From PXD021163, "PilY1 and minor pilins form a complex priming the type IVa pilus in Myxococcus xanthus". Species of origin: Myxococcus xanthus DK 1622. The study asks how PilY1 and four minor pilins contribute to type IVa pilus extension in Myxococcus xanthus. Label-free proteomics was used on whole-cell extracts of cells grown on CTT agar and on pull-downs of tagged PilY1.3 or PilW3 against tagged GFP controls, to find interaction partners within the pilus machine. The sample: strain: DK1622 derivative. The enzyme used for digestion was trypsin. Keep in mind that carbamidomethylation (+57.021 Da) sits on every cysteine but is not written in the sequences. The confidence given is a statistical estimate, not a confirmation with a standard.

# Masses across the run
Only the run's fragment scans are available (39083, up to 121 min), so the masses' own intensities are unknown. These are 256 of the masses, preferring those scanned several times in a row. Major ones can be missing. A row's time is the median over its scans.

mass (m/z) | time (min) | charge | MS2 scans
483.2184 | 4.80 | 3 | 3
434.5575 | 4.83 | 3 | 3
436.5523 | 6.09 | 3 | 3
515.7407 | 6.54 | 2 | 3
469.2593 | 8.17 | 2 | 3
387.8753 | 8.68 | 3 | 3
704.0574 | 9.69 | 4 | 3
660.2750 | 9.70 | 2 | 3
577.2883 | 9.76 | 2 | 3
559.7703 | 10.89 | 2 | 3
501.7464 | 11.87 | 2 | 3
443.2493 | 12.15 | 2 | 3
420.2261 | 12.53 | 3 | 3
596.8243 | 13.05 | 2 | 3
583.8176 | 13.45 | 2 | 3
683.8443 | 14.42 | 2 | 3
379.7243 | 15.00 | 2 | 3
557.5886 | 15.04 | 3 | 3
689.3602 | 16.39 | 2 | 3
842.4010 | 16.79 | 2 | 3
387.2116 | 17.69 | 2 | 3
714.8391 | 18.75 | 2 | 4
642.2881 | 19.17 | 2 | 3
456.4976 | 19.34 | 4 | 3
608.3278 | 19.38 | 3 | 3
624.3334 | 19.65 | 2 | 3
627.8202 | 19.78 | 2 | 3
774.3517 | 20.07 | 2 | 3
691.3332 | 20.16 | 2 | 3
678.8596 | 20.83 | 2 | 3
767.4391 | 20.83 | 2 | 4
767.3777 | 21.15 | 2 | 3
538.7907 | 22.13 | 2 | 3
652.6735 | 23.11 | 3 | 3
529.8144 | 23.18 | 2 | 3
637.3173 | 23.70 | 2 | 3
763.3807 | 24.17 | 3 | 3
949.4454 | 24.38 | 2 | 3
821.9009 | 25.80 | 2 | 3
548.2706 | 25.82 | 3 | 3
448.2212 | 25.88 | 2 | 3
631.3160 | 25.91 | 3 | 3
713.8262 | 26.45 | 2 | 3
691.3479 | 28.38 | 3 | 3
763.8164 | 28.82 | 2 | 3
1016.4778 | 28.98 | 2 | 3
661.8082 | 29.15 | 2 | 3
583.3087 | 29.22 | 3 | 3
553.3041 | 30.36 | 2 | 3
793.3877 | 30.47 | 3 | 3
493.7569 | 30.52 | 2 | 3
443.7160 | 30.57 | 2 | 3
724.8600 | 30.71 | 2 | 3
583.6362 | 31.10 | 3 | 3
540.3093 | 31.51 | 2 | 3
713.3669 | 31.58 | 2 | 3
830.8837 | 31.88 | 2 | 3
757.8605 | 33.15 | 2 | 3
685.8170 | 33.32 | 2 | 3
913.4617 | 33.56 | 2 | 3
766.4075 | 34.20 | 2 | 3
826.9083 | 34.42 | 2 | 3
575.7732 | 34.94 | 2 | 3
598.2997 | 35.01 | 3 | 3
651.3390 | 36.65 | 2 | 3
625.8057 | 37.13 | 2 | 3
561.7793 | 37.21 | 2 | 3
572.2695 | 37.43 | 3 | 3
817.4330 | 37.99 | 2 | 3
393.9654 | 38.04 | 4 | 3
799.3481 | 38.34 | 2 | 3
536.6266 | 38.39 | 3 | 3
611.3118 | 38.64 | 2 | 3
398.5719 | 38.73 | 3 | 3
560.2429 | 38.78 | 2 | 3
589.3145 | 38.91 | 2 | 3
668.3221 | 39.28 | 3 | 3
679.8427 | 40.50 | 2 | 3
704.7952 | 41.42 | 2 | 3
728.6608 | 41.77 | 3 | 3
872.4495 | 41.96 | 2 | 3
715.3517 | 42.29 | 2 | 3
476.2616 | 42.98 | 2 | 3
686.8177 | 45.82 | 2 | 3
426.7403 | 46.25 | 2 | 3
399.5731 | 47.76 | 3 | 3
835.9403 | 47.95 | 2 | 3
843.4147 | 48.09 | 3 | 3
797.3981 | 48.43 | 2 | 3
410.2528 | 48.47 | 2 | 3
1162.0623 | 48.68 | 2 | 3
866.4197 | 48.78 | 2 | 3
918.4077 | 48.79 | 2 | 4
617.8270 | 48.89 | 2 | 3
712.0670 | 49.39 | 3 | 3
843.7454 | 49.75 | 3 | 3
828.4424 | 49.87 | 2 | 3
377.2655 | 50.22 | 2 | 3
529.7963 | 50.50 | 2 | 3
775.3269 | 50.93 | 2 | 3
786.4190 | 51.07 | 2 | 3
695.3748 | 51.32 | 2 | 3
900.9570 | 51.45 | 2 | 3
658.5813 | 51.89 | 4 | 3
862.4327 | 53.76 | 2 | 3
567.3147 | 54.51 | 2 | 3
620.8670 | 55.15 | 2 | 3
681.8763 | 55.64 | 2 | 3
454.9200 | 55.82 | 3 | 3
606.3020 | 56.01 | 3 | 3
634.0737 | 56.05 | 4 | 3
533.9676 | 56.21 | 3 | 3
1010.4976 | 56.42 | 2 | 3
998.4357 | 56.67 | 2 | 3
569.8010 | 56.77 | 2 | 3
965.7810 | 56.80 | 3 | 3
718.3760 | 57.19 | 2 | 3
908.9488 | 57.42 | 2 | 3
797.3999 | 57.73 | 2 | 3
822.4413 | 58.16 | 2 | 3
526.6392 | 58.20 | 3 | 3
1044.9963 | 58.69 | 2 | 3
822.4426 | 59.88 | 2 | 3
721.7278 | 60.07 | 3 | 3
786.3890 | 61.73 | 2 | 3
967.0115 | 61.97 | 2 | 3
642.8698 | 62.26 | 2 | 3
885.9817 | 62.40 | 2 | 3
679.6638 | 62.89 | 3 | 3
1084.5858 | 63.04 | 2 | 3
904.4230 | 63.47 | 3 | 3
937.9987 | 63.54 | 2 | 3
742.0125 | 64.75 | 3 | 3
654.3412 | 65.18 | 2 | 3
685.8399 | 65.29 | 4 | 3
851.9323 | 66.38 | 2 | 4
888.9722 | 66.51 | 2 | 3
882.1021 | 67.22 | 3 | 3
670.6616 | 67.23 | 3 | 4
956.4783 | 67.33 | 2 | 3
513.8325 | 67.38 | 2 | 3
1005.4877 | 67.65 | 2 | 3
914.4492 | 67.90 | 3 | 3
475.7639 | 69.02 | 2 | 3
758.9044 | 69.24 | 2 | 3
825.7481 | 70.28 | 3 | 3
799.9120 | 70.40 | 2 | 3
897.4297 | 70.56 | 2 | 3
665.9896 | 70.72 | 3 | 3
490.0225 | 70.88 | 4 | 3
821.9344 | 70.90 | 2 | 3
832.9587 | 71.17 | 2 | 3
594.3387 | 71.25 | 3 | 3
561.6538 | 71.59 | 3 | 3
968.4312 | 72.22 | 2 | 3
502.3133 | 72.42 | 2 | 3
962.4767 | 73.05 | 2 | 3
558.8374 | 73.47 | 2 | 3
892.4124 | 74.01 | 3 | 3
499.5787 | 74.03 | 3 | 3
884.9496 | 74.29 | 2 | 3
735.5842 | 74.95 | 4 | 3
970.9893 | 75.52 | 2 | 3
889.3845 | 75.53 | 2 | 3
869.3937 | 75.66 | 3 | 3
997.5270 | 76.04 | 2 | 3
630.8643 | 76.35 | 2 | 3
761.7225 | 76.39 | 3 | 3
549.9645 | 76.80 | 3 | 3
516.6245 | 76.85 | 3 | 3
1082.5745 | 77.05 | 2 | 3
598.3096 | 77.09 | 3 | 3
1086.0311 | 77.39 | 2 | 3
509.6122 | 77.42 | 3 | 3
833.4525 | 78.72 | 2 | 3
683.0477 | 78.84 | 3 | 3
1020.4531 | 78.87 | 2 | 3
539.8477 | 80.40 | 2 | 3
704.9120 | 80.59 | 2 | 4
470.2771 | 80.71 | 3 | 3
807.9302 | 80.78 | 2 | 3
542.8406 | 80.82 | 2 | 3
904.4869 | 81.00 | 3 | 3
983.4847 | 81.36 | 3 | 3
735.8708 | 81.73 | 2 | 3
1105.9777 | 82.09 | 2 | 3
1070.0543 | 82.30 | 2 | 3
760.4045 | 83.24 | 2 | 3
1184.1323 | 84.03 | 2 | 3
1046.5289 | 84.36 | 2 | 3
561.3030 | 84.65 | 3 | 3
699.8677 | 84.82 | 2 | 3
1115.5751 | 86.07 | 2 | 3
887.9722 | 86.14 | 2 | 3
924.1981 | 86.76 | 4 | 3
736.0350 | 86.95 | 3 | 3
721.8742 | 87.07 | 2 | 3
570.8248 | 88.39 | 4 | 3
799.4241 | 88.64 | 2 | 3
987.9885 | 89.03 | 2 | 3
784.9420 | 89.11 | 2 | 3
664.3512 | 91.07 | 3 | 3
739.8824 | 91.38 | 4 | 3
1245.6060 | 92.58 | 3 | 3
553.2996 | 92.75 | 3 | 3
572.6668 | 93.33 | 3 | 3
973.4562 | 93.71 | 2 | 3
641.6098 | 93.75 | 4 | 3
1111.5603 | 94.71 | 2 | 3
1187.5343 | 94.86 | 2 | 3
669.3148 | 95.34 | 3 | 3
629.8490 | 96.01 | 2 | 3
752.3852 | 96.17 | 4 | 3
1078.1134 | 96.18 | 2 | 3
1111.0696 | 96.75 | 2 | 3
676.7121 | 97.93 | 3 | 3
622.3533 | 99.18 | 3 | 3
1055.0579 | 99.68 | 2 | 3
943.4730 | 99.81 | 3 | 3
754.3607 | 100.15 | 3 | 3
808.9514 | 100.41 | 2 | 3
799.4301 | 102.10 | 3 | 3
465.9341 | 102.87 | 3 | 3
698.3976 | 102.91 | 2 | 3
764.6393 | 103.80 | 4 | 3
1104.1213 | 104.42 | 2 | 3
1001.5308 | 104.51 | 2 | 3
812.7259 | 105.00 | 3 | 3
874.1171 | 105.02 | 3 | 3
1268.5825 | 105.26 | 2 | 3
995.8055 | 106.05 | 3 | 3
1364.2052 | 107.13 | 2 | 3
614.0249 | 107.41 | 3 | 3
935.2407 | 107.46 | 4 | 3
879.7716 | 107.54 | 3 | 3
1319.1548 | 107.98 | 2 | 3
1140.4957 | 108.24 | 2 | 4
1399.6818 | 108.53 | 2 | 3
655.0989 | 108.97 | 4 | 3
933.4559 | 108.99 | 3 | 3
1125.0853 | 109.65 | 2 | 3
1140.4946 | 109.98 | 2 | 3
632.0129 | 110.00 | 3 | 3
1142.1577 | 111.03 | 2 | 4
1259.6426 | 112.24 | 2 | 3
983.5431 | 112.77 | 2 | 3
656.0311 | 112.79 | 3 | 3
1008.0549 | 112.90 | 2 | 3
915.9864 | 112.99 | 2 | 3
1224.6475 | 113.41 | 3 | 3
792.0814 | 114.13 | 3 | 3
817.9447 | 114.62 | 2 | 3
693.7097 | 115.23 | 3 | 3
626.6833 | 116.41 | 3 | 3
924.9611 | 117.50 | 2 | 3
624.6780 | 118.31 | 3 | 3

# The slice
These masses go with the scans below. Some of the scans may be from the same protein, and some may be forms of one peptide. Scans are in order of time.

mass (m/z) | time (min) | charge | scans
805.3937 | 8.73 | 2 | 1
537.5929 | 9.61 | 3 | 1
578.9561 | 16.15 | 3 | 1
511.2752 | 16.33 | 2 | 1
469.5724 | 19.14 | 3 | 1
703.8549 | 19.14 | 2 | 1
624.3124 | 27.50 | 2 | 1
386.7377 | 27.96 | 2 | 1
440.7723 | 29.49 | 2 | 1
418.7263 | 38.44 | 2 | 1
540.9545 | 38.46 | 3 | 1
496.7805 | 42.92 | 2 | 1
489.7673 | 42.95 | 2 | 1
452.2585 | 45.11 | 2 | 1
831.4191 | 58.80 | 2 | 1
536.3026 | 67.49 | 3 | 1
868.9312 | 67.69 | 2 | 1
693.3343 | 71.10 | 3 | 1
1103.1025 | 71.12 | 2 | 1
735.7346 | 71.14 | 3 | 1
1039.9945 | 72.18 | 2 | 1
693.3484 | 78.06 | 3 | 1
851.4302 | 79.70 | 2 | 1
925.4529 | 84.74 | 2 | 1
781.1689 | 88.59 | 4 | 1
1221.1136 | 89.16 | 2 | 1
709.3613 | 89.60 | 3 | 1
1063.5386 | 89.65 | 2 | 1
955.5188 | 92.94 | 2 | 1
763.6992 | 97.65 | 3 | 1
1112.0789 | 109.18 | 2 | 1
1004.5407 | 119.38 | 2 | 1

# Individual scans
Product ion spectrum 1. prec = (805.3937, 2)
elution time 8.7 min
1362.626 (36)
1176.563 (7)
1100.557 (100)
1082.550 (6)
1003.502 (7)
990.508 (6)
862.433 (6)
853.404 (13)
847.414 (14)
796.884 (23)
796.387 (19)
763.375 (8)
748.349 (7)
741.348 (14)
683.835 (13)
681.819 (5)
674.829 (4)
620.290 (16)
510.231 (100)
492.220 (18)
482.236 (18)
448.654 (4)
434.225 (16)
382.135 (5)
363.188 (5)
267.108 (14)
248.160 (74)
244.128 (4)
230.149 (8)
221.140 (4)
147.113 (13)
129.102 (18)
Sequence: KDEHPGVVQGEADTK (prob. 0.99)
Marked peaks: 129.102 y1-H2O; 147.113 y1; 230.149 y2-H2O; 244.128 b2; 248.160 y2; 267.108 int EH; 363.188 y3; 382.135 int DEH; 434.225 y4; 482.236 a4; 492.220 b4-H2O; 510.231 b4; 620.290 y6; 674.829 y13-H2O(2+); 681.819 b13(2+); 683.835 y13(2+); 741.348 y14(2+); 748.349 y7; 763.375 b7; 796.387 precursor-H2O(2+); 796.884 precursor-NH3(2+); 847.414 y8; 862.433 b8; 990.508 b9; 1003.502 y10; 1082.550 y11-H2O; 1100.557 y11; 1176.563 b11; 1362.626 b13

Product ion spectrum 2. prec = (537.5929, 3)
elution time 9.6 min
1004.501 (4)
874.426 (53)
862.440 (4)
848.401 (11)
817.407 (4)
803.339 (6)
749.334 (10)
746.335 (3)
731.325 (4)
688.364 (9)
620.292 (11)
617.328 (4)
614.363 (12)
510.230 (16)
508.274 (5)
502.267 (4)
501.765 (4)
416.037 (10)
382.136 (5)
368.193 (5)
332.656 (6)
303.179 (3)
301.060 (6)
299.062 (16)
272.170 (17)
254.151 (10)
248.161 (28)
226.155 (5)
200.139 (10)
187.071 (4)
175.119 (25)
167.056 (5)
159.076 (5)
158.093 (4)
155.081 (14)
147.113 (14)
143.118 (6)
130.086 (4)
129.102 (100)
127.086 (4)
Against scan 1, the neutral mass is about 0.98 Da heavier. Shared peaks include that scan's b4, b8, y1, y2 and y6. Moved by the same mass: that scan's y7 to 749.334, y8 to 848.401, y10 to 1004.501.
Sequence: KDEHPGVVQ(+0.98)GEADTK (prob. 0.99)
Marked peaks: 129.102 y1-H2O; 130.086 y1-NH3; 147.113 y1; 248.161 y2; 254.151 int PGV; 332.656 b6(2+); 382.136 int DEH; 510.230 b4; 620.292 y6; 731.325 y7-H2O; 746.335 b7-NH3; 749.334 y7; 848.401 y8; 862.440 b8; 1004.501 y10

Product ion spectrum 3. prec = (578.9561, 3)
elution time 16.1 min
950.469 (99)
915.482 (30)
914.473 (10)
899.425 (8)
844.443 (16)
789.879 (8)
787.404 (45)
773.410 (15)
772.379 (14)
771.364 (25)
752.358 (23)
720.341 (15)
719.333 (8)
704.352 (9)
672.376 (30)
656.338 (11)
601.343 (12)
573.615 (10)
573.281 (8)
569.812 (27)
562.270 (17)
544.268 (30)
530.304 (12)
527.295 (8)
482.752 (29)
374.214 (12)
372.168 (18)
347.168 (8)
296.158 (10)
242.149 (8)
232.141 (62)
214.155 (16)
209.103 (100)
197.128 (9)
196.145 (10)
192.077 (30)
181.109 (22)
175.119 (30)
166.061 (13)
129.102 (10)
Sequence: RAEVAEDQVAYRDGR (prob. 0.99)
Marked peaks: 175.119 y1; 232.141 y2; 347.168 y3; 482.752 y8(2+); 527.295 b5; 573.281 precursor-NH3(3+); 573.615 precursor-NH3(3+) 13C; 656.338 b6; 720.341 y6-NH3; 752.358 b13(2+); 771.364 b7; 789.879 y14(2+); 899.425 b8
Looks chimeric with: AHYDANIGAAR (2+), giving 209.103 b2; 372.168 b3; 374.214 y4; 601.343 y6; 672.376 y7; 787.404 y8; 950.469 y9

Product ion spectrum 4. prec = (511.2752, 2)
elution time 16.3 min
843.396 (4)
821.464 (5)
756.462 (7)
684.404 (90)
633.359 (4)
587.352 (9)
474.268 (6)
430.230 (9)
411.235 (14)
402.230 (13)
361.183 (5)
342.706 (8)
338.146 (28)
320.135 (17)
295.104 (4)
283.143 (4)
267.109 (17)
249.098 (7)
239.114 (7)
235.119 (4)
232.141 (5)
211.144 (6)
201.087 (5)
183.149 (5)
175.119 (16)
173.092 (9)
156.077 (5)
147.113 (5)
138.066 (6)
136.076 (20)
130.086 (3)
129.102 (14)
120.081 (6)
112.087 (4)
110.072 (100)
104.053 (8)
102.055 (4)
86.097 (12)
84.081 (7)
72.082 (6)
Sequence: AEHPLIGER (prob. 0.99)
Marked peaks: 86.097 imm L/I; 102.055 imm E; 110.072 imm H; 112.087 imm R-NH3; 173.092 a2; 175.119 y1; 183.149 int PL-CO; 201.087 b2; 211.144 int PL; 235.119 int HP; 239.114 int EH-CO; 249.098 int EH-H2O; 267.109 int EH; 320.135 b3-H2O; 338.146 b3; 342.706 y6(2+); 361.183 y3; 402.230 y7-H2O(2+); 411.235 y7(2+); 474.268 y4; 587.352 y5; 684.404 y6; 821.464 y7

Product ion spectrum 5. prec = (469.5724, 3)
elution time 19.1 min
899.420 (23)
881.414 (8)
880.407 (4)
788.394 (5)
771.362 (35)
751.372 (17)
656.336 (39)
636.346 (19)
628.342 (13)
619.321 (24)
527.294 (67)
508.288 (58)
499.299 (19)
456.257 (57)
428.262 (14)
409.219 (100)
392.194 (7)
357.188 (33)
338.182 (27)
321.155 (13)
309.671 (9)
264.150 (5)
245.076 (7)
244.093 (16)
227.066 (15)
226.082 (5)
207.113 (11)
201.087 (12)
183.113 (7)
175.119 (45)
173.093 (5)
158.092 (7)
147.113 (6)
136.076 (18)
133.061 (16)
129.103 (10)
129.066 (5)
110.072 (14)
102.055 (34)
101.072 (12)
Relative to scan 3, this peptide measures about 328.15 Da lighter. Shared peaks include that scan's b5, b6, b7, b8 and y1.
Sequence: RAEVAEDQVAYR (prob. 0.99)
Marked peaks: 101.072 imm Q; 102.055 imm E; 136.076 imm Y; 158.092 y1-NH3; 173.093 int AE-CO; 175.119 y1; 201.087 int AE; 227.066 int ED-H2O; 244.093 int DQ; 245.076 int ED; 264.150 b5(2+); 321.155 y2-NH3; 338.182 y2; 357.188 b3; 392.194 y3-NH3; 409.219 y3; 428.262 a4; 456.257 b4; 499.299 a5; 508.288 y4; 527.294 b5; 619.321 y5-NH3; 628.342 a6; 636.346 y5; 656.336 b6; 751.372 y6; 771.362 b7; 881.414 b8-H2O; 899.420 b8

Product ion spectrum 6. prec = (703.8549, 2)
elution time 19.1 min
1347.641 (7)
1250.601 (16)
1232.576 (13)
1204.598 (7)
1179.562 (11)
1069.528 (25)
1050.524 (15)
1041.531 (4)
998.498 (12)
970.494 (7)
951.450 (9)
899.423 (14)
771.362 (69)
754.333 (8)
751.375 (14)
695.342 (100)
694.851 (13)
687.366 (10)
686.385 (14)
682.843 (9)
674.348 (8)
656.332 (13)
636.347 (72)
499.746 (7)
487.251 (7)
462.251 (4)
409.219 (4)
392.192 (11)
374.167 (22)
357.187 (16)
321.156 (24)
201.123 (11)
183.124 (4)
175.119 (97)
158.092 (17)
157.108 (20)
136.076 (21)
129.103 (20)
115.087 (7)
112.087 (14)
The same neutral mass as scan 5, at another charge and at about the same time. The peaks in common include scan 5's b3, b6, b7, b8, y1, y3, y5 and y6.
Sequence: RAEVAEDQVAYR (prob. 0.99)
Marked peaks: 112.087 imm R-NH3; 136.076 imm Y; 157.108 y1-H2O; 158.092 y1-NH3; 175.119 y1; 321.156 y2-NH3; 357.187 b3; 392.192 y3-NH3; 409.219 y3; 499.746 b9(2+); 636.347 y5; 656.332 b6; 694.851 precursor-H2O(2+); 695.342 precursor-NH3(2+); 751.375 y6; 754.333 b7-NH3; 771.362 b7; 899.423 b8; 951.450 y8; 970.494 a9; 998.498 b9; 1041.531 a10; 1050.524 y9; 1069.528 b10; 1179.562 y10; 1204.598 a11; 1232.576 b11; 1250.601 y11

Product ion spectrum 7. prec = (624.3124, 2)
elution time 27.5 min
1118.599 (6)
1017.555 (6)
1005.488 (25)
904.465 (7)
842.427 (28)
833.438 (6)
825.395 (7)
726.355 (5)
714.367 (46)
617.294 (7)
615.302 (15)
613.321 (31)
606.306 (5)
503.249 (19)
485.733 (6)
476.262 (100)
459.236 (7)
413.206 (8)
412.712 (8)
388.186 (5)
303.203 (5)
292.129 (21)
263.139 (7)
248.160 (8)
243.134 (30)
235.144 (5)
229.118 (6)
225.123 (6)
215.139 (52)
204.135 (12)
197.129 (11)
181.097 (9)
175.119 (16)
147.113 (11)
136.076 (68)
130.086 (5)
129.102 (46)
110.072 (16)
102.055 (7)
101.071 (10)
Sequence: ELYQTHPGFR (prob. 0.99)
Marked peaks: 101.071 imm Q; 102.055 a1; 110.072 imm H; 136.076 imm Y; 175.119 y1; 215.139 a2; 225.123 b2-H2O; 243.134 b2; 292.129 int YQ; 388.186 b3-H2O; 412.712 y7-H2O(2+); 413.206 y7-NH3(2+); 459.236 y4-NH3; 476.262 y4; 503.249 y8(2+); 613.321 y5; 615.302 precursor-H2O(2+); 617.294 b5-H2O; 714.367 y6; 825.395 y7-NH3; 842.427 y7; 1005.488 y8

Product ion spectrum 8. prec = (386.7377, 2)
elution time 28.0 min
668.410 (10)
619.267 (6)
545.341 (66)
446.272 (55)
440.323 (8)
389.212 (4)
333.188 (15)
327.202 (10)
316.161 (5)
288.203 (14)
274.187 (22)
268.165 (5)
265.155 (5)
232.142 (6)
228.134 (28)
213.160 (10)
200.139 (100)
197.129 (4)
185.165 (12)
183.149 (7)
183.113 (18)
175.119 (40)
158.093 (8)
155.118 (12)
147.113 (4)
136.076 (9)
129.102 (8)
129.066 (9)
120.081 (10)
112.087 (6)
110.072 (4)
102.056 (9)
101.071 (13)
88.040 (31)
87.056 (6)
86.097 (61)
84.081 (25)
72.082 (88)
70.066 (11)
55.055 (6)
Sequence: NLVLTGR (prob. 0.99)
Marked peaks: 72.082 imm V; 86.097 imm L/I; 87.056 a1; 112.087 imm R-NH3; 158.093 y1-NH3; 175.119 y1; 185.165 int LV-CO; 200.139 a2; 213.160 int LV; 228.134 b2; 232.142 y2; 316.161 y3-NH3; 327.202 b3; 333.188 y3; 446.272 y4; 545.341 y5

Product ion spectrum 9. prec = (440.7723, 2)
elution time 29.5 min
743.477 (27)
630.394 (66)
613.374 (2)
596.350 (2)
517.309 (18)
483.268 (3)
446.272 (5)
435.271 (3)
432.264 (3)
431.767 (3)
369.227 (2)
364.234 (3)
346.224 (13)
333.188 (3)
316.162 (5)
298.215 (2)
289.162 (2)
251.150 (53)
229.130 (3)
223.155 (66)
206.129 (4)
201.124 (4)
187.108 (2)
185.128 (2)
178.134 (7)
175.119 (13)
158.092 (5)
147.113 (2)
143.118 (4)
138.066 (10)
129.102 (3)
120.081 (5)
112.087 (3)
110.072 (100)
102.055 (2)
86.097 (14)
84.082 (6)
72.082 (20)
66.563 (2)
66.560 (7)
Sequence: HLLALSAR (prob. 0.99)
Marked peaks: 86.097 imm L/I; 110.072 imm H; 112.087 imm R-NH3; 158.092 y1-NH3; 175.119 y1; 185.128 int LA; 201.124 int LS; 223.155 a2; 229.130 y2-NH3; 251.150 b2; 298.215 int LLA; 316.162 y3-NH3; 333.188 y3; 346.224 b3-H2O; 364.234 b3; 431.767 precursor-H2O(2+); 432.264 precursor-H2O(2+) 13C; 435.271 b4; 446.272 y4; 517.309 y5; 630.394 y6; 743.477 y7

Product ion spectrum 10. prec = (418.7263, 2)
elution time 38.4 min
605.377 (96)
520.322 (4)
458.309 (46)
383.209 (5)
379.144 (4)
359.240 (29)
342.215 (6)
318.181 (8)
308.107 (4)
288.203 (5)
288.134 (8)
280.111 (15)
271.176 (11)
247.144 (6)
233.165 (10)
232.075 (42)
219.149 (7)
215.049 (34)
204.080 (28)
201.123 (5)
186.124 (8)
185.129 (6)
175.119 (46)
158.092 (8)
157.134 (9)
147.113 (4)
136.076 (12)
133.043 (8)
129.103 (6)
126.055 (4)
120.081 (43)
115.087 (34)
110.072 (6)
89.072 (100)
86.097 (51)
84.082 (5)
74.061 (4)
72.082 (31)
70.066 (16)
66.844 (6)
Sequence: ACFVAIR (prob. 0.99)
Marked peaks: 72.082 imm V; 86.097 imm L/I; 120.081 imm F; 133.043 imm C(cam); 157.134 int AI-CO; 158.092 y1-NH3; 175.119 y1; 185.129 int AI; 204.080 a2; 219.149 int FV-CO; 232.075 b2; 247.144 int FV; 271.176 y2-NH3; 280.111 int CF-CO; 288.203 y2; 308.107 int CF; 318.181 int FVA; 342.215 y3-NH3; 359.240 y3; 379.144 b3; 383.209 y6(2+); 458.309 y4; 605.377 y5

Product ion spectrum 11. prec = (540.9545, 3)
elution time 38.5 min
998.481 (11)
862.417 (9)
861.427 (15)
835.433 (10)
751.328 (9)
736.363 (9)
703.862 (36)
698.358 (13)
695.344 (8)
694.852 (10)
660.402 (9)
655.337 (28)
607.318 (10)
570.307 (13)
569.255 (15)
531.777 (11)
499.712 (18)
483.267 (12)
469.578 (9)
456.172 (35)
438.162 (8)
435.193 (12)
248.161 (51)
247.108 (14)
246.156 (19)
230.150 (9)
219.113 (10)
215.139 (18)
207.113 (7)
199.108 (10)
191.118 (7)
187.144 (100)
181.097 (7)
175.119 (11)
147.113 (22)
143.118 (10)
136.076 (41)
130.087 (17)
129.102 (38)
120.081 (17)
Sequence: TLPPTLHYQSPNPR (prob. 0.99)
Marked peaks: 136.076 imm Y; 175.119 y1; 181.097 int PT-H2O; 187.144 a2; 199.108 int PT; 215.139 b2; 469.578 y12(3+); 483.267 y4; 655.337 y11(2+); 694.852 y12-H2O(2+); 695.344 y12-NH3(2+); 698.358 y6; 703.862 y12(2+); 861.427 y7; 998.481 y8

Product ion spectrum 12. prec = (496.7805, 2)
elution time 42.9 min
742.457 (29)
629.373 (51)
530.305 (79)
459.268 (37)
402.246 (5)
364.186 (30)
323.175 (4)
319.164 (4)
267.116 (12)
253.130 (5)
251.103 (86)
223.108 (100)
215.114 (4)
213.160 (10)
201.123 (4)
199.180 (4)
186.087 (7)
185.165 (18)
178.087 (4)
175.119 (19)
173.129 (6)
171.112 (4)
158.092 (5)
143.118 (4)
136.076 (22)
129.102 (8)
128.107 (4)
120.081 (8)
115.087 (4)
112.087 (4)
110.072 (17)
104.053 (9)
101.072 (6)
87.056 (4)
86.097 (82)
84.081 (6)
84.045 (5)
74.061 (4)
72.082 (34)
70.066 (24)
Sequence: SYLVAGGLGR (prob. 0.99)
Marked peaks: 72.082 imm V; 86.097 imm L/I; 112.087 imm R-NH3; 136.076 imm Y; 143.118 int VA-CO; 158.092 y1-NH3; 171.112 int VA; 175.119 y1; 185.165 int LV-CO; 186.087 int AGG; 213.160 int LV; 215.114 y2-NH3; 223.108 a2; 251.103 b2; 364.186 b3; 402.246 y4; 459.268 y5; 530.305 y6; 629.373 y7; 742.457 y8

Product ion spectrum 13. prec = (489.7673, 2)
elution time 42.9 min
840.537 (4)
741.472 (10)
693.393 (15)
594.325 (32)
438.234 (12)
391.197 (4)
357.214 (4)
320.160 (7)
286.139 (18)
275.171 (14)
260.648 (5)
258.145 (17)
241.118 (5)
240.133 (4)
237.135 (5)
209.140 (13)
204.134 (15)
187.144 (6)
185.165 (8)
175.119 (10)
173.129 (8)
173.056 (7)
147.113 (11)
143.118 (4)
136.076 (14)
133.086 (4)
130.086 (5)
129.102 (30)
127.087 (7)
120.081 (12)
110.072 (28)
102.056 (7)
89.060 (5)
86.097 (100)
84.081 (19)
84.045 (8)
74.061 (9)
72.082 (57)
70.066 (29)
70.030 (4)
Sequence: N(+0.98)GLVGVYAGK (prob. 0.98)
Marked peaks: 72.082 imm V; 84.081 imm K-NH3; 86.097 imm L/I; 129.102 y1-H2O; 130.086 y1-NH3; 136.076 imm Y; 147.113 y1; 173.056 b2; 204.134 y2; 258.145 a3; 275.171 y3; 286.139 b3; 320.160 int GVY; 391.197 int GVYA; 438.234 y4; 594.325 y6; 693.393 y7

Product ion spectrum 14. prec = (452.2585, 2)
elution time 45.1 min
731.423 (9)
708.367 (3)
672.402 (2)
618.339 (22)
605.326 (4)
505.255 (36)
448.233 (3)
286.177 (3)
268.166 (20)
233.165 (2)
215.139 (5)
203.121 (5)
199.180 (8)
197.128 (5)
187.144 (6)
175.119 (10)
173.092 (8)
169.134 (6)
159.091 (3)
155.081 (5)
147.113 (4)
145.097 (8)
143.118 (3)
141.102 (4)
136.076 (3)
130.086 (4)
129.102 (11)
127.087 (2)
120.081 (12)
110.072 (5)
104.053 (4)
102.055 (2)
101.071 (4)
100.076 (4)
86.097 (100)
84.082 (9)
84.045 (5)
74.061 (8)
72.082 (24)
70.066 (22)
Sequence: ATLLGMAAR (prob. 0.99)
Marked peaks: 74.061 imm T; 86.097 imm L/I; 104.053 imm M; 145.097 a2; 155.081 b2-H2O; 173.092 b2; 175.119 y1; 187.144 int TL-CO; 197.128 int TL-H2O; 215.139 int TL; 268.166 b3-H2O; 286.177 b3; 448.233 y4; 505.255 y5; 618.339 y6; 731.423 y7

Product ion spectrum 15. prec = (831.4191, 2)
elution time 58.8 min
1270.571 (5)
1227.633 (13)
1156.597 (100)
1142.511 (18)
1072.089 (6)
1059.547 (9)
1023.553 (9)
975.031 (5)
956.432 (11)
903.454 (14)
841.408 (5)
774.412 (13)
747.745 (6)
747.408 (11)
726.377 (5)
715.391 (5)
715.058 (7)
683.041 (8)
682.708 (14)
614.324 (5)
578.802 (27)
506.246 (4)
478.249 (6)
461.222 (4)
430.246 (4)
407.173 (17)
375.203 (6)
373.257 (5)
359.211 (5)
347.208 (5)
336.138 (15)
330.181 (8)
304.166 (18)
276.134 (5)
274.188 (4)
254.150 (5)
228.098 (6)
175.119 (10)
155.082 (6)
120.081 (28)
Sequence: VGFMAPGVEGQTDVVR (prob. 0.99)
Marked peaks: 120.081 imm F; 155.082 int PG; 175.119 y1; 254.150 int PGV; 274.188 y2; 304.166 b3; 336.138 int GFM; 373.257 y3; 407.173 int GFMA; 478.249 a5; 506.246 b5; 578.802 y11(2+); 614.324 y12(2+); 774.412 y7; 903.454 y8; 1059.547 y10; 1156.597 y11; 1227.633 y12

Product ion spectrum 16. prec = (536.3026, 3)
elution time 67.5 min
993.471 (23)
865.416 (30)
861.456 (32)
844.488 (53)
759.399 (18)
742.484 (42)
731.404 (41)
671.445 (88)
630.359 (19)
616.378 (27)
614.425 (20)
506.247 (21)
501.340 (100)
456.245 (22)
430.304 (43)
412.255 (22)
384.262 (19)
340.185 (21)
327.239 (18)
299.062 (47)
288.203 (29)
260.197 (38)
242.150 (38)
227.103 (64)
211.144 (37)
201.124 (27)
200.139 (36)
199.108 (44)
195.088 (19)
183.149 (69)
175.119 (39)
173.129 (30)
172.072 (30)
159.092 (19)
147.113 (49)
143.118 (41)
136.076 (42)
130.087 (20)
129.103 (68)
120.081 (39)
Sequence: GNIGHLDSAAGIAGLIK (prob. 0.99)
Marked peaks: 129.103 y1-H2O; 130.087 y1-NH3; 147.113 y1; 172.072 b2; 242.150 int AGI; 260.197 y2; 430.304 y4; 501.340 y5; 614.425 y6; 671.445 y7; 742.484 y8; 865.416 b9; 993.471 b11

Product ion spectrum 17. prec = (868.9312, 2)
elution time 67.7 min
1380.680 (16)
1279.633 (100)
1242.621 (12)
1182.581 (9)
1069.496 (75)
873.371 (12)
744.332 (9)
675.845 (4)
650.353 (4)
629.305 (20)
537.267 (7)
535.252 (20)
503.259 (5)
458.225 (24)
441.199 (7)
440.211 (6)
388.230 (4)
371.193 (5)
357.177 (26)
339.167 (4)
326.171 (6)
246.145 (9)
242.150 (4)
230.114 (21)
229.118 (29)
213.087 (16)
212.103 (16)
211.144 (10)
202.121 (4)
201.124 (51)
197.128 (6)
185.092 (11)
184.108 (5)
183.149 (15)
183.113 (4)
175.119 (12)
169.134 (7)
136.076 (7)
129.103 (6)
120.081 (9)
Sequence: DLQTPLPVEDYYQR (prob. 0.99)
Marked peaks: 136.076 imm Y; 169.134 int PV-CO; 175.119 y1; 183.149 int PL-CO; 197.128 int PV; 201.124 a2; 211.144 int PL; 212.103 int QT-H2O; 229.118 b2; 230.114 int QT; 242.150 int LQ; 326.171 int PVE; 339.167 b3-H2O; 357.177 b3; 440.211 b4-H2O; 441.199 b4-NH3; 458.225 b4; 535.252 y8(2+); 537.267 b5-H2O; 629.305 y4; 650.353 b6-H2O; 744.332 y5; 873.371 y6; 1069.496 y8; 1182.581 y9; 1279.633 y10; 1380.680 y11

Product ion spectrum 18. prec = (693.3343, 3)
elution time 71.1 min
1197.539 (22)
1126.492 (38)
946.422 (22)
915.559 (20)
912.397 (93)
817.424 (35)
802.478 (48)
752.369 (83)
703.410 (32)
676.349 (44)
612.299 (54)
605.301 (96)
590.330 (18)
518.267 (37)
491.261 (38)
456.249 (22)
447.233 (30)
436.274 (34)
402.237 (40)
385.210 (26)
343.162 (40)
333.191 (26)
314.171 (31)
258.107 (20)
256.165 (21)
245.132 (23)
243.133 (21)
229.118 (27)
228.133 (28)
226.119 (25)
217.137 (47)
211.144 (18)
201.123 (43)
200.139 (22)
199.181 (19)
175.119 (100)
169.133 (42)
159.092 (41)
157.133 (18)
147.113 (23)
Sequence: AALEAPGASLADVCFSANTGR (prob. 0.90)
Marked peaks: 175.119 y1; 201.123 int SL; 226.119 int APG; 243.133 int LE; 256.165 b3; 314.171 int ALE; 333.191 y3; 385.210 b4; 447.233 y4; 456.249 b5; 518.267 y5; 605.301 y6; 752.369 y7; 912.397 y8; 1126.492 y10; 1197.539 y11

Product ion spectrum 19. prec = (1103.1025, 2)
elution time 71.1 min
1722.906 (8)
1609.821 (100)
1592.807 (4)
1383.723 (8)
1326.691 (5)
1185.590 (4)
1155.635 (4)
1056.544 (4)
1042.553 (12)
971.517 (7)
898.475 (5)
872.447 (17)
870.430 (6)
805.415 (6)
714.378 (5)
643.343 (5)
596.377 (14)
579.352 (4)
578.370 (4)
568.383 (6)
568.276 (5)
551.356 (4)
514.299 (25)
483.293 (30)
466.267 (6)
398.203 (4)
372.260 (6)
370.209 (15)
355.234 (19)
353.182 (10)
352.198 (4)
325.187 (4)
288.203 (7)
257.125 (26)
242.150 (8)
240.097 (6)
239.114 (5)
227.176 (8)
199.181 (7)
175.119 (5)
Sequence: LIQQLPEGGNIAVSAAEPELR (prob. 0.99)
Marked peaks: 175.119 y1; 199.181 a2; 227.176 b2; 242.150 int IQ; 257.125 int QQ; 288.203 y2; 355.234 b3; 370.209 int IQQ; 466.267 b4-NH3; 483.293 b4; 514.299 y4; 568.276 int PEGGNI; 568.383 a5; 578.370 b5-H2O; 579.352 b5-NH3; 596.377 b5; 643.343 y5; 714.378 y6; 805.415 y16(2+); 872.447 y8; 971.517 y9; 1042.553 y10; 1155.635 y11; 1326.691 y13; 1383.723 y14; 1609.821 y16; 1722.906 y17

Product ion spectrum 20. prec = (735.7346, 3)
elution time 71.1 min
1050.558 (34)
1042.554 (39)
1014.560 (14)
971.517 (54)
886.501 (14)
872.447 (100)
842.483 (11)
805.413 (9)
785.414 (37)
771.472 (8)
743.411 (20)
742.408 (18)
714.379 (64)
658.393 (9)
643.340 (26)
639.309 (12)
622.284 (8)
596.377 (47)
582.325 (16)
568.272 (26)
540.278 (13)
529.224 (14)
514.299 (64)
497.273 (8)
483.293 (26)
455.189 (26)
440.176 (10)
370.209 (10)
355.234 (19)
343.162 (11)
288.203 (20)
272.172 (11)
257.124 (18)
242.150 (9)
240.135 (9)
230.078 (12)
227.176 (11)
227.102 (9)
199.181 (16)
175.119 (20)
The same neutral mass as scan 19, in a different charge state and at about the same time. Shared peaks include scan 19's y2, y4, y5, y6, y8, y9, y10 and y16(2+).
Sequence: LIQQLPEGGNIAVSAAEPELR (prob. 0.99)
Marked peaks: 175.119 y1; 199.181 a2; 227.102 int PE; 227.176 b2; 242.150 int IQ; 257.124 int QQ; 288.203 y2; 355.234 b3; 370.209 int IQQ; 455.189 int PEGGN; 483.293 b4; 497.273 y4-NH3; 514.299 y4; 568.272 int PEGGNI; 596.377 b5; 643.340 y5; 714.379 y6; 785.414 y7; 805.413 y16(2+); 872.447 y8; 971.517 y9; 1042.554 y10; 1050.558 b10

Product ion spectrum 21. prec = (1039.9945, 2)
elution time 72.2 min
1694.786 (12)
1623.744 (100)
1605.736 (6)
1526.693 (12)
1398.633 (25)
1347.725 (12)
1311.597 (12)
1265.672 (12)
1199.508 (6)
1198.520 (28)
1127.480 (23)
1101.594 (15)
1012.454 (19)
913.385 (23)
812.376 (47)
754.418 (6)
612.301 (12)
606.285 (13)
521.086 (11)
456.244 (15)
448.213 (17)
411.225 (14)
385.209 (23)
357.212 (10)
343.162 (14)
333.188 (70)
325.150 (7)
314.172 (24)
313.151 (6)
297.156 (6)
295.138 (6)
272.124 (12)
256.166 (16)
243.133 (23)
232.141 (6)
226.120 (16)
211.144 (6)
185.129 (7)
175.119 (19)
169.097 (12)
Compared with scan 18, this peptide measures about 0.99 Da heavier. The peaks in common include that scan's b3, b4, b5, y1 and y3. Moved by the same mass: scan 18's y6 to 606.285, y8 to 913.385, y10 to 1127.480, y11 to 1198.520.
Sequence: AALEAPGASLADVCFSAN(+0.98)TGR (prob. 0.99)
Marked peaks: 169.097 int AP; 175.119 y1; 185.129 int AL; 226.120 int APG; 232.141 y2; 243.133 int LE; 256.166 b3; 297.156 int APGA; 313.151 int PGAS; 314.172 int ALE; 333.188 y3; 357.212 a4; 385.209 b4; 411.225 int LEAP; 448.213 y4; 456.244 b5; 606.285 y6; 812.376 y16(2+); 913.385 y8; 1012.454 y9; 1127.480 y10; 1198.520 y11; 1311.597 y12; 1398.633 y13; 1526.693 y15; 1605.736 y16-H2O; 1623.744 y16; 1694.786 y17

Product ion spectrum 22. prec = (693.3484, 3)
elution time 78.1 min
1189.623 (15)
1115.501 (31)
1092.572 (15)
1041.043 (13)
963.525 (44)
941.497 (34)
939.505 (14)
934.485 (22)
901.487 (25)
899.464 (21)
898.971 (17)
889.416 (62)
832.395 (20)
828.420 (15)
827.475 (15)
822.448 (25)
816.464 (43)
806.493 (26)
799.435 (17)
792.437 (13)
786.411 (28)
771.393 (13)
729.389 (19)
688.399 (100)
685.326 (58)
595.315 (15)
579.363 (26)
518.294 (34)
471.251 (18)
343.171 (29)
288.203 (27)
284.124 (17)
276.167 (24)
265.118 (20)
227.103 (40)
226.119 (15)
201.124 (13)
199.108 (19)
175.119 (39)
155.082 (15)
Sequence: ARN(+0.98)AGVDFGPEFQGITELR (prob. 0.95)
Marked peaks: 155.082 int GP; 175.119 y1; 199.108 int PE-CO; 227.103 int PE; 284.124 int GPE; 288.203 y2; 343.171 b3; 518.294 y4; 595.315 y10(2+); 685.326 b7; 688.399 y6; 799.435 y7-NH3; 816.464 y7; 832.395 b8; 889.416 b9; 963.525 y8; 1092.572 y9; 1189.623 y10

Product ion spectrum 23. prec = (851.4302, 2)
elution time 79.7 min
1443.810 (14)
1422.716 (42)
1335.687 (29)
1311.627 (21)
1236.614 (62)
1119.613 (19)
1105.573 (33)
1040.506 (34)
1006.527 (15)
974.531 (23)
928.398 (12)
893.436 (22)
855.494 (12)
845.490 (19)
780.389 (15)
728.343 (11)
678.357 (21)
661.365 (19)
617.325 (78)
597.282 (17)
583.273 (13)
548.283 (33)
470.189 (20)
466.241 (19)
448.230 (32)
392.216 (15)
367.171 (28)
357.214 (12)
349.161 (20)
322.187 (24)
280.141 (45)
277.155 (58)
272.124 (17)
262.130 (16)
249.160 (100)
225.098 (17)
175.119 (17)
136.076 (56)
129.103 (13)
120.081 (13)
Sequence: AAHSVMMEAILPEFR (prob. 0.99)
Marked peaks: 120.081 imm F; 175.119 y1; 225.098 int HS; 262.130 b3-H2O; 280.141 b3; 322.187 y2; 349.161 b4-H2O; 367.171 b4; 448.230 b5-H2O; 466.241 b5; 548.283 y4; 597.282 b6; 661.365 y5; 780.389 y13(2+); 845.490 y7; 928.398 b9; 974.531 y8; 1105.573 y9; 1236.614 y10; 1335.687 y11; 1422.716 y12
Looks chimeric with: YILNGVFFEPQSTGK (2+), giving 277.155 b2; 392.216 y4; 617.325 y6; 893.436 y8; 1040.506 y9

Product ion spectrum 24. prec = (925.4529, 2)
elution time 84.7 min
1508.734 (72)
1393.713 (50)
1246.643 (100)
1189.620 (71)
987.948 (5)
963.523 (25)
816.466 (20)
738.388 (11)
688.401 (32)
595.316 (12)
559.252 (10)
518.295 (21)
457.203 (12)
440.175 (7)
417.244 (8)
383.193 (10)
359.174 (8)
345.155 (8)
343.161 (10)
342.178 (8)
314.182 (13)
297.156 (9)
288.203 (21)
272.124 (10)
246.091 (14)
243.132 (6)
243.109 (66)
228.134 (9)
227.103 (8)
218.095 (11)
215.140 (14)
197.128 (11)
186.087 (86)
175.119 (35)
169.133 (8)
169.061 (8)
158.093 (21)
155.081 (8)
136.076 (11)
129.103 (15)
Compared with scan 22, this peptide measures about 228.13 Da lighter. The peaks in common include scan 22's y1, y2, y4, y6, y7, y8, y10 and y10(2+). Moved by the same mass: that scan's b7 to 457.203 (b5 here).
Sequence: NAGVDFGPEFQGITELR (prob. 0.90)
Marked peaks: 155.081 int GP; 158.093 a2; 169.061 b2-NH3; 175.119 y1; 186.087 b2; 197.128 int IT-H2O; 215.140 int IT; 227.103 int PE; 228.134 int AGV; 243.109 b3; 243.132 int EL; 272.124 int GVD; 288.203 y2; 314.182 a4; 342.178 b4; 343.161 int AGVD; 417.244 y3; 440.175 b5-NH3; 457.203 b5; 518.295 y4; 559.252 int PEFQG; 595.316 y10(2+); 688.401 y6; 816.466 y7; 963.523 y8; 1189.620 y10; 1246.643 y11; 1393.713 y12; 1508.734 y13

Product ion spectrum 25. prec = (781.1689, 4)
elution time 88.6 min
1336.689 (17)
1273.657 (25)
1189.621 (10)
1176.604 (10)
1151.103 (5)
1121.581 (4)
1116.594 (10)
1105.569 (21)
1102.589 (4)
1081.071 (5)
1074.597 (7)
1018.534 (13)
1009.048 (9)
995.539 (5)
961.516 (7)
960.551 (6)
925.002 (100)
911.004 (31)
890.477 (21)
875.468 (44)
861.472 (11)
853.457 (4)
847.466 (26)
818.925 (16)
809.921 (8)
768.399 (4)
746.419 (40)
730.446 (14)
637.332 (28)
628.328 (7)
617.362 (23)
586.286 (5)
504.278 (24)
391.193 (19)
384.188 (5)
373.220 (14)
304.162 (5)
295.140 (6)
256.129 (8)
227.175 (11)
Sequence: RWEPLALEGTRPETLVPASGACLILSER (prob. 0.99)
Marked peaks: 256.129 int PAS; 304.162 y2; 384.188 int PASGA; 391.193 y3; 504.278 y4; 617.362 y5; 628.328 y12-H2O(2+); 637.332 y12(2+); 730.446 y6; 768.399 b13(2+); 809.921 b14-H2O(2+); 818.925 b14(2+); 875.468 b15(2+); 890.477 y7; 925.002 b16(2+); 961.516 y8; 995.539 b8; 1009.048 b18(2+); 1018.534 y9; 1081.071 b20(2+); 1105.569 y10; 1116.594 b21(2+); 1176.604 y11; 1273.657 y12
Looks chimeric with: ILFDNLTPLYPTR (2+), giving 227.175 b2; 373.220 y3; 746.419 y6; 847.466 y7; 960.551 y8; 1074.597 y9; 1189.621 y10; 1336.689 y11

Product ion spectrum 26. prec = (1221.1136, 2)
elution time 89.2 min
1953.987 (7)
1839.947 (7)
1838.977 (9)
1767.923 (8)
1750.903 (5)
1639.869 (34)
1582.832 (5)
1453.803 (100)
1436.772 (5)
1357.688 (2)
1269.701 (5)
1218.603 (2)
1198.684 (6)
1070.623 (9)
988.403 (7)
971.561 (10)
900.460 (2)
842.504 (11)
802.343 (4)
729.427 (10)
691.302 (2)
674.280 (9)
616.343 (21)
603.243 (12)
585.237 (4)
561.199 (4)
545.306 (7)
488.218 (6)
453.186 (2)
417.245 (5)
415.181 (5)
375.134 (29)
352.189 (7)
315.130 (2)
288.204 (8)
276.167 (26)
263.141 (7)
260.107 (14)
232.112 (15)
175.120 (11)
Sequence: CVDLDAQGEPSAQVELLAQEIR (prob. 0.90)
Marked peaks: 175.120 y1; 232.112 a2; 260.107 b2; 288.204 y2; 315.130 int DAQ; 375.134 b3; 415.181 int DLDA; 417.245 y3; 488.218 b4; 545.306 y4; 585.237 b5-H2O; 603.243 b5; 616.343 y5; 674.280 b6; 729.427 y6; 802.343 b7; 842.504 y7; 971.561 y8; 988.403 b9; 1070.623 y9; 1198.684 y10; 1269.701 y11; 1436.772 y13-NH3; 1453.803 y13; 1582.832 y14; 1639.869 y15; 1750.903 y16-NH3; 1767.923 y16; 1838.977 y17; 1953.987 y18

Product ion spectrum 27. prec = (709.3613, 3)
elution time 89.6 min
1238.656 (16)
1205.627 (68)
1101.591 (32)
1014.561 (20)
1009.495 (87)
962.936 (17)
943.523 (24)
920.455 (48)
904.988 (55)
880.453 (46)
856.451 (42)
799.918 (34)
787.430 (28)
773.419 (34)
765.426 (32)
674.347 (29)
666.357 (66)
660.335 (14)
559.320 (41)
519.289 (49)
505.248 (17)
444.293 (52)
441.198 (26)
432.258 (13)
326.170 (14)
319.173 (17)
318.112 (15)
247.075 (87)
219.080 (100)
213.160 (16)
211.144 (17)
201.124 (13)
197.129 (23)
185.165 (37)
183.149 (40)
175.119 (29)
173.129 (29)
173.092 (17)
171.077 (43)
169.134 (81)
Sequence: DMAPLGGVFHSAGVLDDGVLR (prob. 0.99)
Marked peaks: 175.119 y1; 183.149 int PL-CO; 185.165 int VL-CO; 211.144 int PL; 213.160 int VL; 219.080 a2; 247.075 b2; 318.112 b3; 444.293 y4; 559.320 y5; 674.347 y6; 787.430 y7; 799.918 y16(2+); 904.988 y18(2+); 943.523 y9; 1014.561 y10; 1101.591 y11; 1238.656 y12

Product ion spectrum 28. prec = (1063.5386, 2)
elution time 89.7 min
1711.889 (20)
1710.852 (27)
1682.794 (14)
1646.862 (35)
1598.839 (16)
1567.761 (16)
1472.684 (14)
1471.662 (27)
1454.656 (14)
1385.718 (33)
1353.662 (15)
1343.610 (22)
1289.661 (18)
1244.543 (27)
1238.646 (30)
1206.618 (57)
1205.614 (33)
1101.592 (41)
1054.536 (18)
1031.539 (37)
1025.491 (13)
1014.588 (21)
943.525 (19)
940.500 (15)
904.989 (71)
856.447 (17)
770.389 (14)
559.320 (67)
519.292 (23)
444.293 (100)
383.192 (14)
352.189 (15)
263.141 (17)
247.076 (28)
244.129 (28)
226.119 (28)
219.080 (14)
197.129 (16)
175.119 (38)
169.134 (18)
Same neutral mass as scan 27, in a different charge state and at about the same time. The peaks in common include that scan's b2, y1, y4, y5, y9, y11, y12 and y18(2+).
Sequence: DMAPLGGVFHSAGVLDDGVLR (prob. 0.99)
Marked peaks: 175.119 y1; 219.080 a2; 247.076 b2; 444.293 y4; 559.320 y5; 904.989 y18(2+); 940.500 y19(2+); 943.525 y9; 1025.491 b10; 1054.536 precursor-H2O(2+); 1101.592 y11; 1238.646 y12; 1385.718 y13; 1567.761 b16; 1598.839 y16; 1682.794 b17

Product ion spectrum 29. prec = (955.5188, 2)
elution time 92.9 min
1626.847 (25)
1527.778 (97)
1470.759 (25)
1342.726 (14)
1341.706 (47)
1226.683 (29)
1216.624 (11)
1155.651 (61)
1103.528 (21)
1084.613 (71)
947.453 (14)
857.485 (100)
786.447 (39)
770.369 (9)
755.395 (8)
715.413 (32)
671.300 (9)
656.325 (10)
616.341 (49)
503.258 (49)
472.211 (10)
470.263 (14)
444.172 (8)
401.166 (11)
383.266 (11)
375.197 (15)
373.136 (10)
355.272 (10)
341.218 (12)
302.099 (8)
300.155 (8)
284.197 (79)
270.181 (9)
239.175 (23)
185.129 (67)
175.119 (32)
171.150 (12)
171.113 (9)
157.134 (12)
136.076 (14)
Sequence: LAVVGEDAAQVAAVLGAAER (prob. 0.99)
Marked peaks: 157.134 a2; 171.113 int AV; 175.119 y1; 185.129 b2; 270.181 int AVV; 284.197 b3; 302.099 int GED; 341.218 int VAAV; 355.272 a4; 373.136 int GEDA; 375.197 y3; 383.266 b4; 401.166 int VGED; 470.263 y10-NH3(2+); 503.258 y5; 616.341 y6; 715.413 y7; 755.395 b8; 786.447 y8; 857.485 y9; 1084.613 y11; 1155.651 y12; 1226.683 y13; 1341.706 y14; 1470.759 y15; 1527.778 y16; 1626.847 y17

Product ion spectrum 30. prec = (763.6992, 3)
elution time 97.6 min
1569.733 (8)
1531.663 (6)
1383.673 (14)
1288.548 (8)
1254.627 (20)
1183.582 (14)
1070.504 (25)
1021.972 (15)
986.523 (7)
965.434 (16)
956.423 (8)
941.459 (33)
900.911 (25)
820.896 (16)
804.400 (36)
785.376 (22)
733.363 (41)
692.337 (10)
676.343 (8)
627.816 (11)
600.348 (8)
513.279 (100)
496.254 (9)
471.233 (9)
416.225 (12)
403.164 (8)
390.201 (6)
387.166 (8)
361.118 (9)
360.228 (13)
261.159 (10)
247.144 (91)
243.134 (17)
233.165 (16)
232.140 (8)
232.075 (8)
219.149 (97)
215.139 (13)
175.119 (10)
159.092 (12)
Sequence: VFLECAWEALEHAGYPPSGR (prob. 0.99)
Marked peaks: 159.092 imm W; 175.119 y1; 215.139 int LE-CO; 219.149 a2; 232.075 int CA; 232.140 y2; 233.165 int FL-CO; 243.134 int LE; 247.144 b2; 261.159 int FL; 360.228 b3; 361.118 int ECA; 387.166 int AWE; 390.201 int FLE; 403.164 int LEC; 416.225 y4; 471.233 y9(2+); 496.254 y5-NH3; 513.279 y5; 627.816 y12(2+); 676.343 y6; 692.337 y13(2+); 733.363 y7; 785.376 y14(2+); 804.400 y8; 820.896 y15(2+); 900.911 y16(2+); 941.459 y9; 956.423 y17-H2O(2+); 965.434 y17(2+); 1021.972 y18(2+); 1070.504 y10; 1183.582 y11; 1254.627 y12; 1383.673 y13; 1569.733 y14

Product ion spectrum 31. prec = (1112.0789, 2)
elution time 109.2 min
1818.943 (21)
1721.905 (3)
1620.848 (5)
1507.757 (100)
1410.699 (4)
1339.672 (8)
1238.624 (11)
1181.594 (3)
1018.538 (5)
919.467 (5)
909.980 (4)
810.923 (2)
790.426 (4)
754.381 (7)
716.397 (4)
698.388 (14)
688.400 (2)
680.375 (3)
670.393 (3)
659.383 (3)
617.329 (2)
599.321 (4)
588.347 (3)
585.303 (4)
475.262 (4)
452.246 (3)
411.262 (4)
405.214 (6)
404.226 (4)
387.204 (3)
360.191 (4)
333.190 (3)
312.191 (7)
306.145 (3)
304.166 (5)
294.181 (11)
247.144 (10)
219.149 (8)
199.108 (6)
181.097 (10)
Sequence: VFGTPTLPATGYVEMALAAGTR (prob. 0.99)
Marked peaks: 181.097 int TP-H2O; 199.108 int TP; 219.149 a2; 247.144 b2; 294.181 int PTL-H2O; 304.166 b3; 306.145 int FGT; 312.191 int PTL; 333.190 y3; 387.204 b4-H2O; 404.226 y4; 405.214 b4; 475.262 y5; 585.303 b6-H2O; 588.347 y6; 659.383 y7; 688.400 a7; 698.388 b7-H2O; 716.397 b7; 754.381 y15(2+); 790.426 y8; 810.923 y16(2+); 909.980 y18(2+); 919.467 y9; 1018.538 y10; 1181.594 y11; 1238.624 y12; 1339.672 y13; 1410.699 y14; 1507.757 y15; 1620.848 y16; 1721.905 y17; 1818.943 y18

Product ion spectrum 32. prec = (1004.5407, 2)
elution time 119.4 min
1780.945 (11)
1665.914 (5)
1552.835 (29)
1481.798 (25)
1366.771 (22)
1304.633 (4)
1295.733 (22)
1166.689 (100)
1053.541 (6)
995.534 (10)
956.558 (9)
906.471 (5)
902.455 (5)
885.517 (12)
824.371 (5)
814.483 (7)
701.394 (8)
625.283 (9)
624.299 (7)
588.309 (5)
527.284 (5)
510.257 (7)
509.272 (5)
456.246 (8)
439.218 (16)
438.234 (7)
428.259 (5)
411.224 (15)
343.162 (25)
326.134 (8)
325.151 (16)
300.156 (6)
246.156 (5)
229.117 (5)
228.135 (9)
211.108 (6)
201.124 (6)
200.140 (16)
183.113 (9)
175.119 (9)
Sequence: QVDIADAEPLAALLNEVAR (prob. 0.99)
Marked peaks: 175.119 y1; 200.140 a2; 201.124 int DI-CO; 211.108 b2-NH3; 228.135 b2; 229.117 int DI; 246.156 y2; 300.156 int DIA; 325.151 b3-H2O; 326.134 b3-NH3; 343.162 b3; 411.224 int AEPL; 438.234 b4-H2O; 439.218 b4-NH3; 456.246 b4; 509.272 b5-H2O; 510.257 b5-NH3; 527.284 b5; 588.309 y5; 624.299 b6-H2O; 625.283 b6-NH3; 701.394 y6; 814.483 y7; 824.371 b8-H2O; 885.517 y8; 956.558 y9; 995.534 precursor-H2O(2+); 1166.689 y11; 1295.733 y12; 1366.771 y13; 1481.798 y14; 1552.835 y15; 1665.914 y16; 1780.945 y17

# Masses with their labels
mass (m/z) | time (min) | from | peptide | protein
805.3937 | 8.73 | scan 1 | KDEHPGVVQGEADTK | Non-ribosomal peptide synthase/polyketide synthase (Q1D4E9)
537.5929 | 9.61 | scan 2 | KDEHPGVVQ(+0.98)GEADTK | Non-ribosomal peptide synthase/polyketide synthase (Q1D4E9)
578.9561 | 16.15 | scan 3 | RAEVAEDQVAYRDGR | Non-ribosomal peptide synthase/polyketide synthase (Q1D4E9)
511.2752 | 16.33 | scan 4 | AEHPLIGER | Non-ribosomal peptide synthase/polyketide synthase (Q1D4E9)
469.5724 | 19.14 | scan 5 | RAEVAEDQVAYR | Non-ribosomal peptide synthase/polyketide synthase (Q1D4E9)
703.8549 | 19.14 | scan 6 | RAEVAEDQVAYR | Non-ribosomal peptide synthase/polyketide synthase (Q1D4E9)
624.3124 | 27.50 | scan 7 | ELYQTHPGFR | Non-ribosomal peptide synthase/polyketide synthase (Q1D4E9)
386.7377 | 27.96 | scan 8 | NLVLTGR | Non-ribosomal peptide synthase/polyketide synthase (Q1D4E9)
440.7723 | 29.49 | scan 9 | HLLALSAR | Non-ribosomal peptide synthase/polyketide synthase (Q1D4E9)
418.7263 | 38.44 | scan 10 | ACFVAIR | Non-ribosomal peptide synthase/polyketide synthase (Q1D4E9)
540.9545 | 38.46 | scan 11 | TLPPTLHYQSPNPR | Non-ribosomal peptide synthase/polyketide synthase (Q1D4E9)
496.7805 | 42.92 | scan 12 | SYLVAGGLGR | Non-ribosomal peptide synthase/polyketide synthase (Q1D4E9)
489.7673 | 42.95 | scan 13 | N(+0.98)GLVGVYAGK | Non-ribosomal peptide synthase/polyketide synthase (Q1D4E9)
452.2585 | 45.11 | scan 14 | ATLLGMAAR | Non-ribosomal peptide synthase/polyketide synthase (Q1D4E9)
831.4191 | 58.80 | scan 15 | VGFMAPGVEGQTDVVR | Non-ribosomal peptide synthase/polyketide synthase (Q1D4E9)
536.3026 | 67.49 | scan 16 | GNIGHLDSAAGIAGLIK | Non-ribosomal peptide synthase/polyketide synthase (Q1D4E9)
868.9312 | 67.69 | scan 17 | DLQTPLPVEDYYQR | Non-ribosomal peptide synthase/polyketide synthase (Q1D4E9)
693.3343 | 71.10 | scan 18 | AALEAPGASLADVCFSANTGR | Non-ribosomal peptide synthase/polyketide synthase (Q1D4E9)
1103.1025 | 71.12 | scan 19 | LIQQLPEGGNIAVSAAEPELR | Non-ribosomal peptide synthase/polyketide synthase (Q1D4E9)
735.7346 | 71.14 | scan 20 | LIQQLPEGGNIAVSAAEPELR | Non-ribosomal peptide synthase/polyketide synthase (Q1D4E9)
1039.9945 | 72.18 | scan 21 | AALEAPGASLADVCFSAN(+0.98)TGR | Non-ribosomal peptide synthase/polyketide synthase (Q1D4E9)
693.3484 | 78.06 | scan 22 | ARN(+0.98)AGVDFGPEFQGITELR | Non-ribosomal peptide synthase/polyketide synthase (Q1D4E9)
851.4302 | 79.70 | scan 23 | AAHSVMMEAILPEFR | Non-ribosomal peptide synthase/polyketide synthase (Q1D4E9)
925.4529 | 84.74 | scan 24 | NAGVDFGPEFQGITELR | Non-ribosomal peptide synthase/polyketide synthase (Q1D4E9)
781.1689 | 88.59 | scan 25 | RWEPLALEGTRPETLVPASGACLILSER | Non-ribosomal peptide synthase/polyketide synthase (Q1D4E9)
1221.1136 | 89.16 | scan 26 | CVDLDAQGEPSAQVELLAQEIR | Non-ribosomal peptide synthase/polyketide synthase (Q1D4E9)
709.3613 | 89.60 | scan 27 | DMAPLGGVFHSAGVLDDGVLR | Non-ribosomal peptide synthase/polyketide synthase (Q1D4E9)
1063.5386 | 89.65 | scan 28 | DMAPLGGVFHSAGVLDDGVLR | Non-ribosomal peptide synthase/polyketide synthase (Q1D4E9)
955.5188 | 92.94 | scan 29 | LAVVGEDAAQVAAVLGAAER | Non-ribosomal peptide synthase/polyketide synthase (Q1D4E9)
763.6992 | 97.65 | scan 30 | VFLECAWEALEHAGYPPSGR | Non-ribosomal peptide synthase/polyketide synthase (Q1D4E9)
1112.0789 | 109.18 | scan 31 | VFGTPTLPATGYVEMALAAGTR | Non-ribosomal peptide synthase/polyketide synthase (Q1D4E9)
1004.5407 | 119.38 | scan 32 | QVDIADAEPLAALLNEVAR | Non-ribosomal peptide synthase/polyketide synthase (Q1D4E9)

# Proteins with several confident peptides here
- Scans 1, 2, 3, 4, 5, 6, 7, 8, 9, 10, 11, 12, 13, 14, 15, 16, 17, 18, 19, 20, 21, 22, 23, 24, 25, 26, 27, 28, 29, 30, 31 and 32: 27 peptides of Non-ribosomal peptide synthase/polyketide synthase (MXAN_4299, Q1D4E9). These scans cover residues 1240-1269, 1422-1437, 1491-1507, 1516-1529, 1592-1599, 1613-1633, 1640-1674, 1696-1705, 1800-1820, 1872-1886, 1952-1960, 2041-2049, 2079-2100, 2185-2217, 2346-2373, 2390-2396, 2521-2542, 2544-2558, 2587-2596, 2612-2618 and 2643-2682 of its 2973 residues.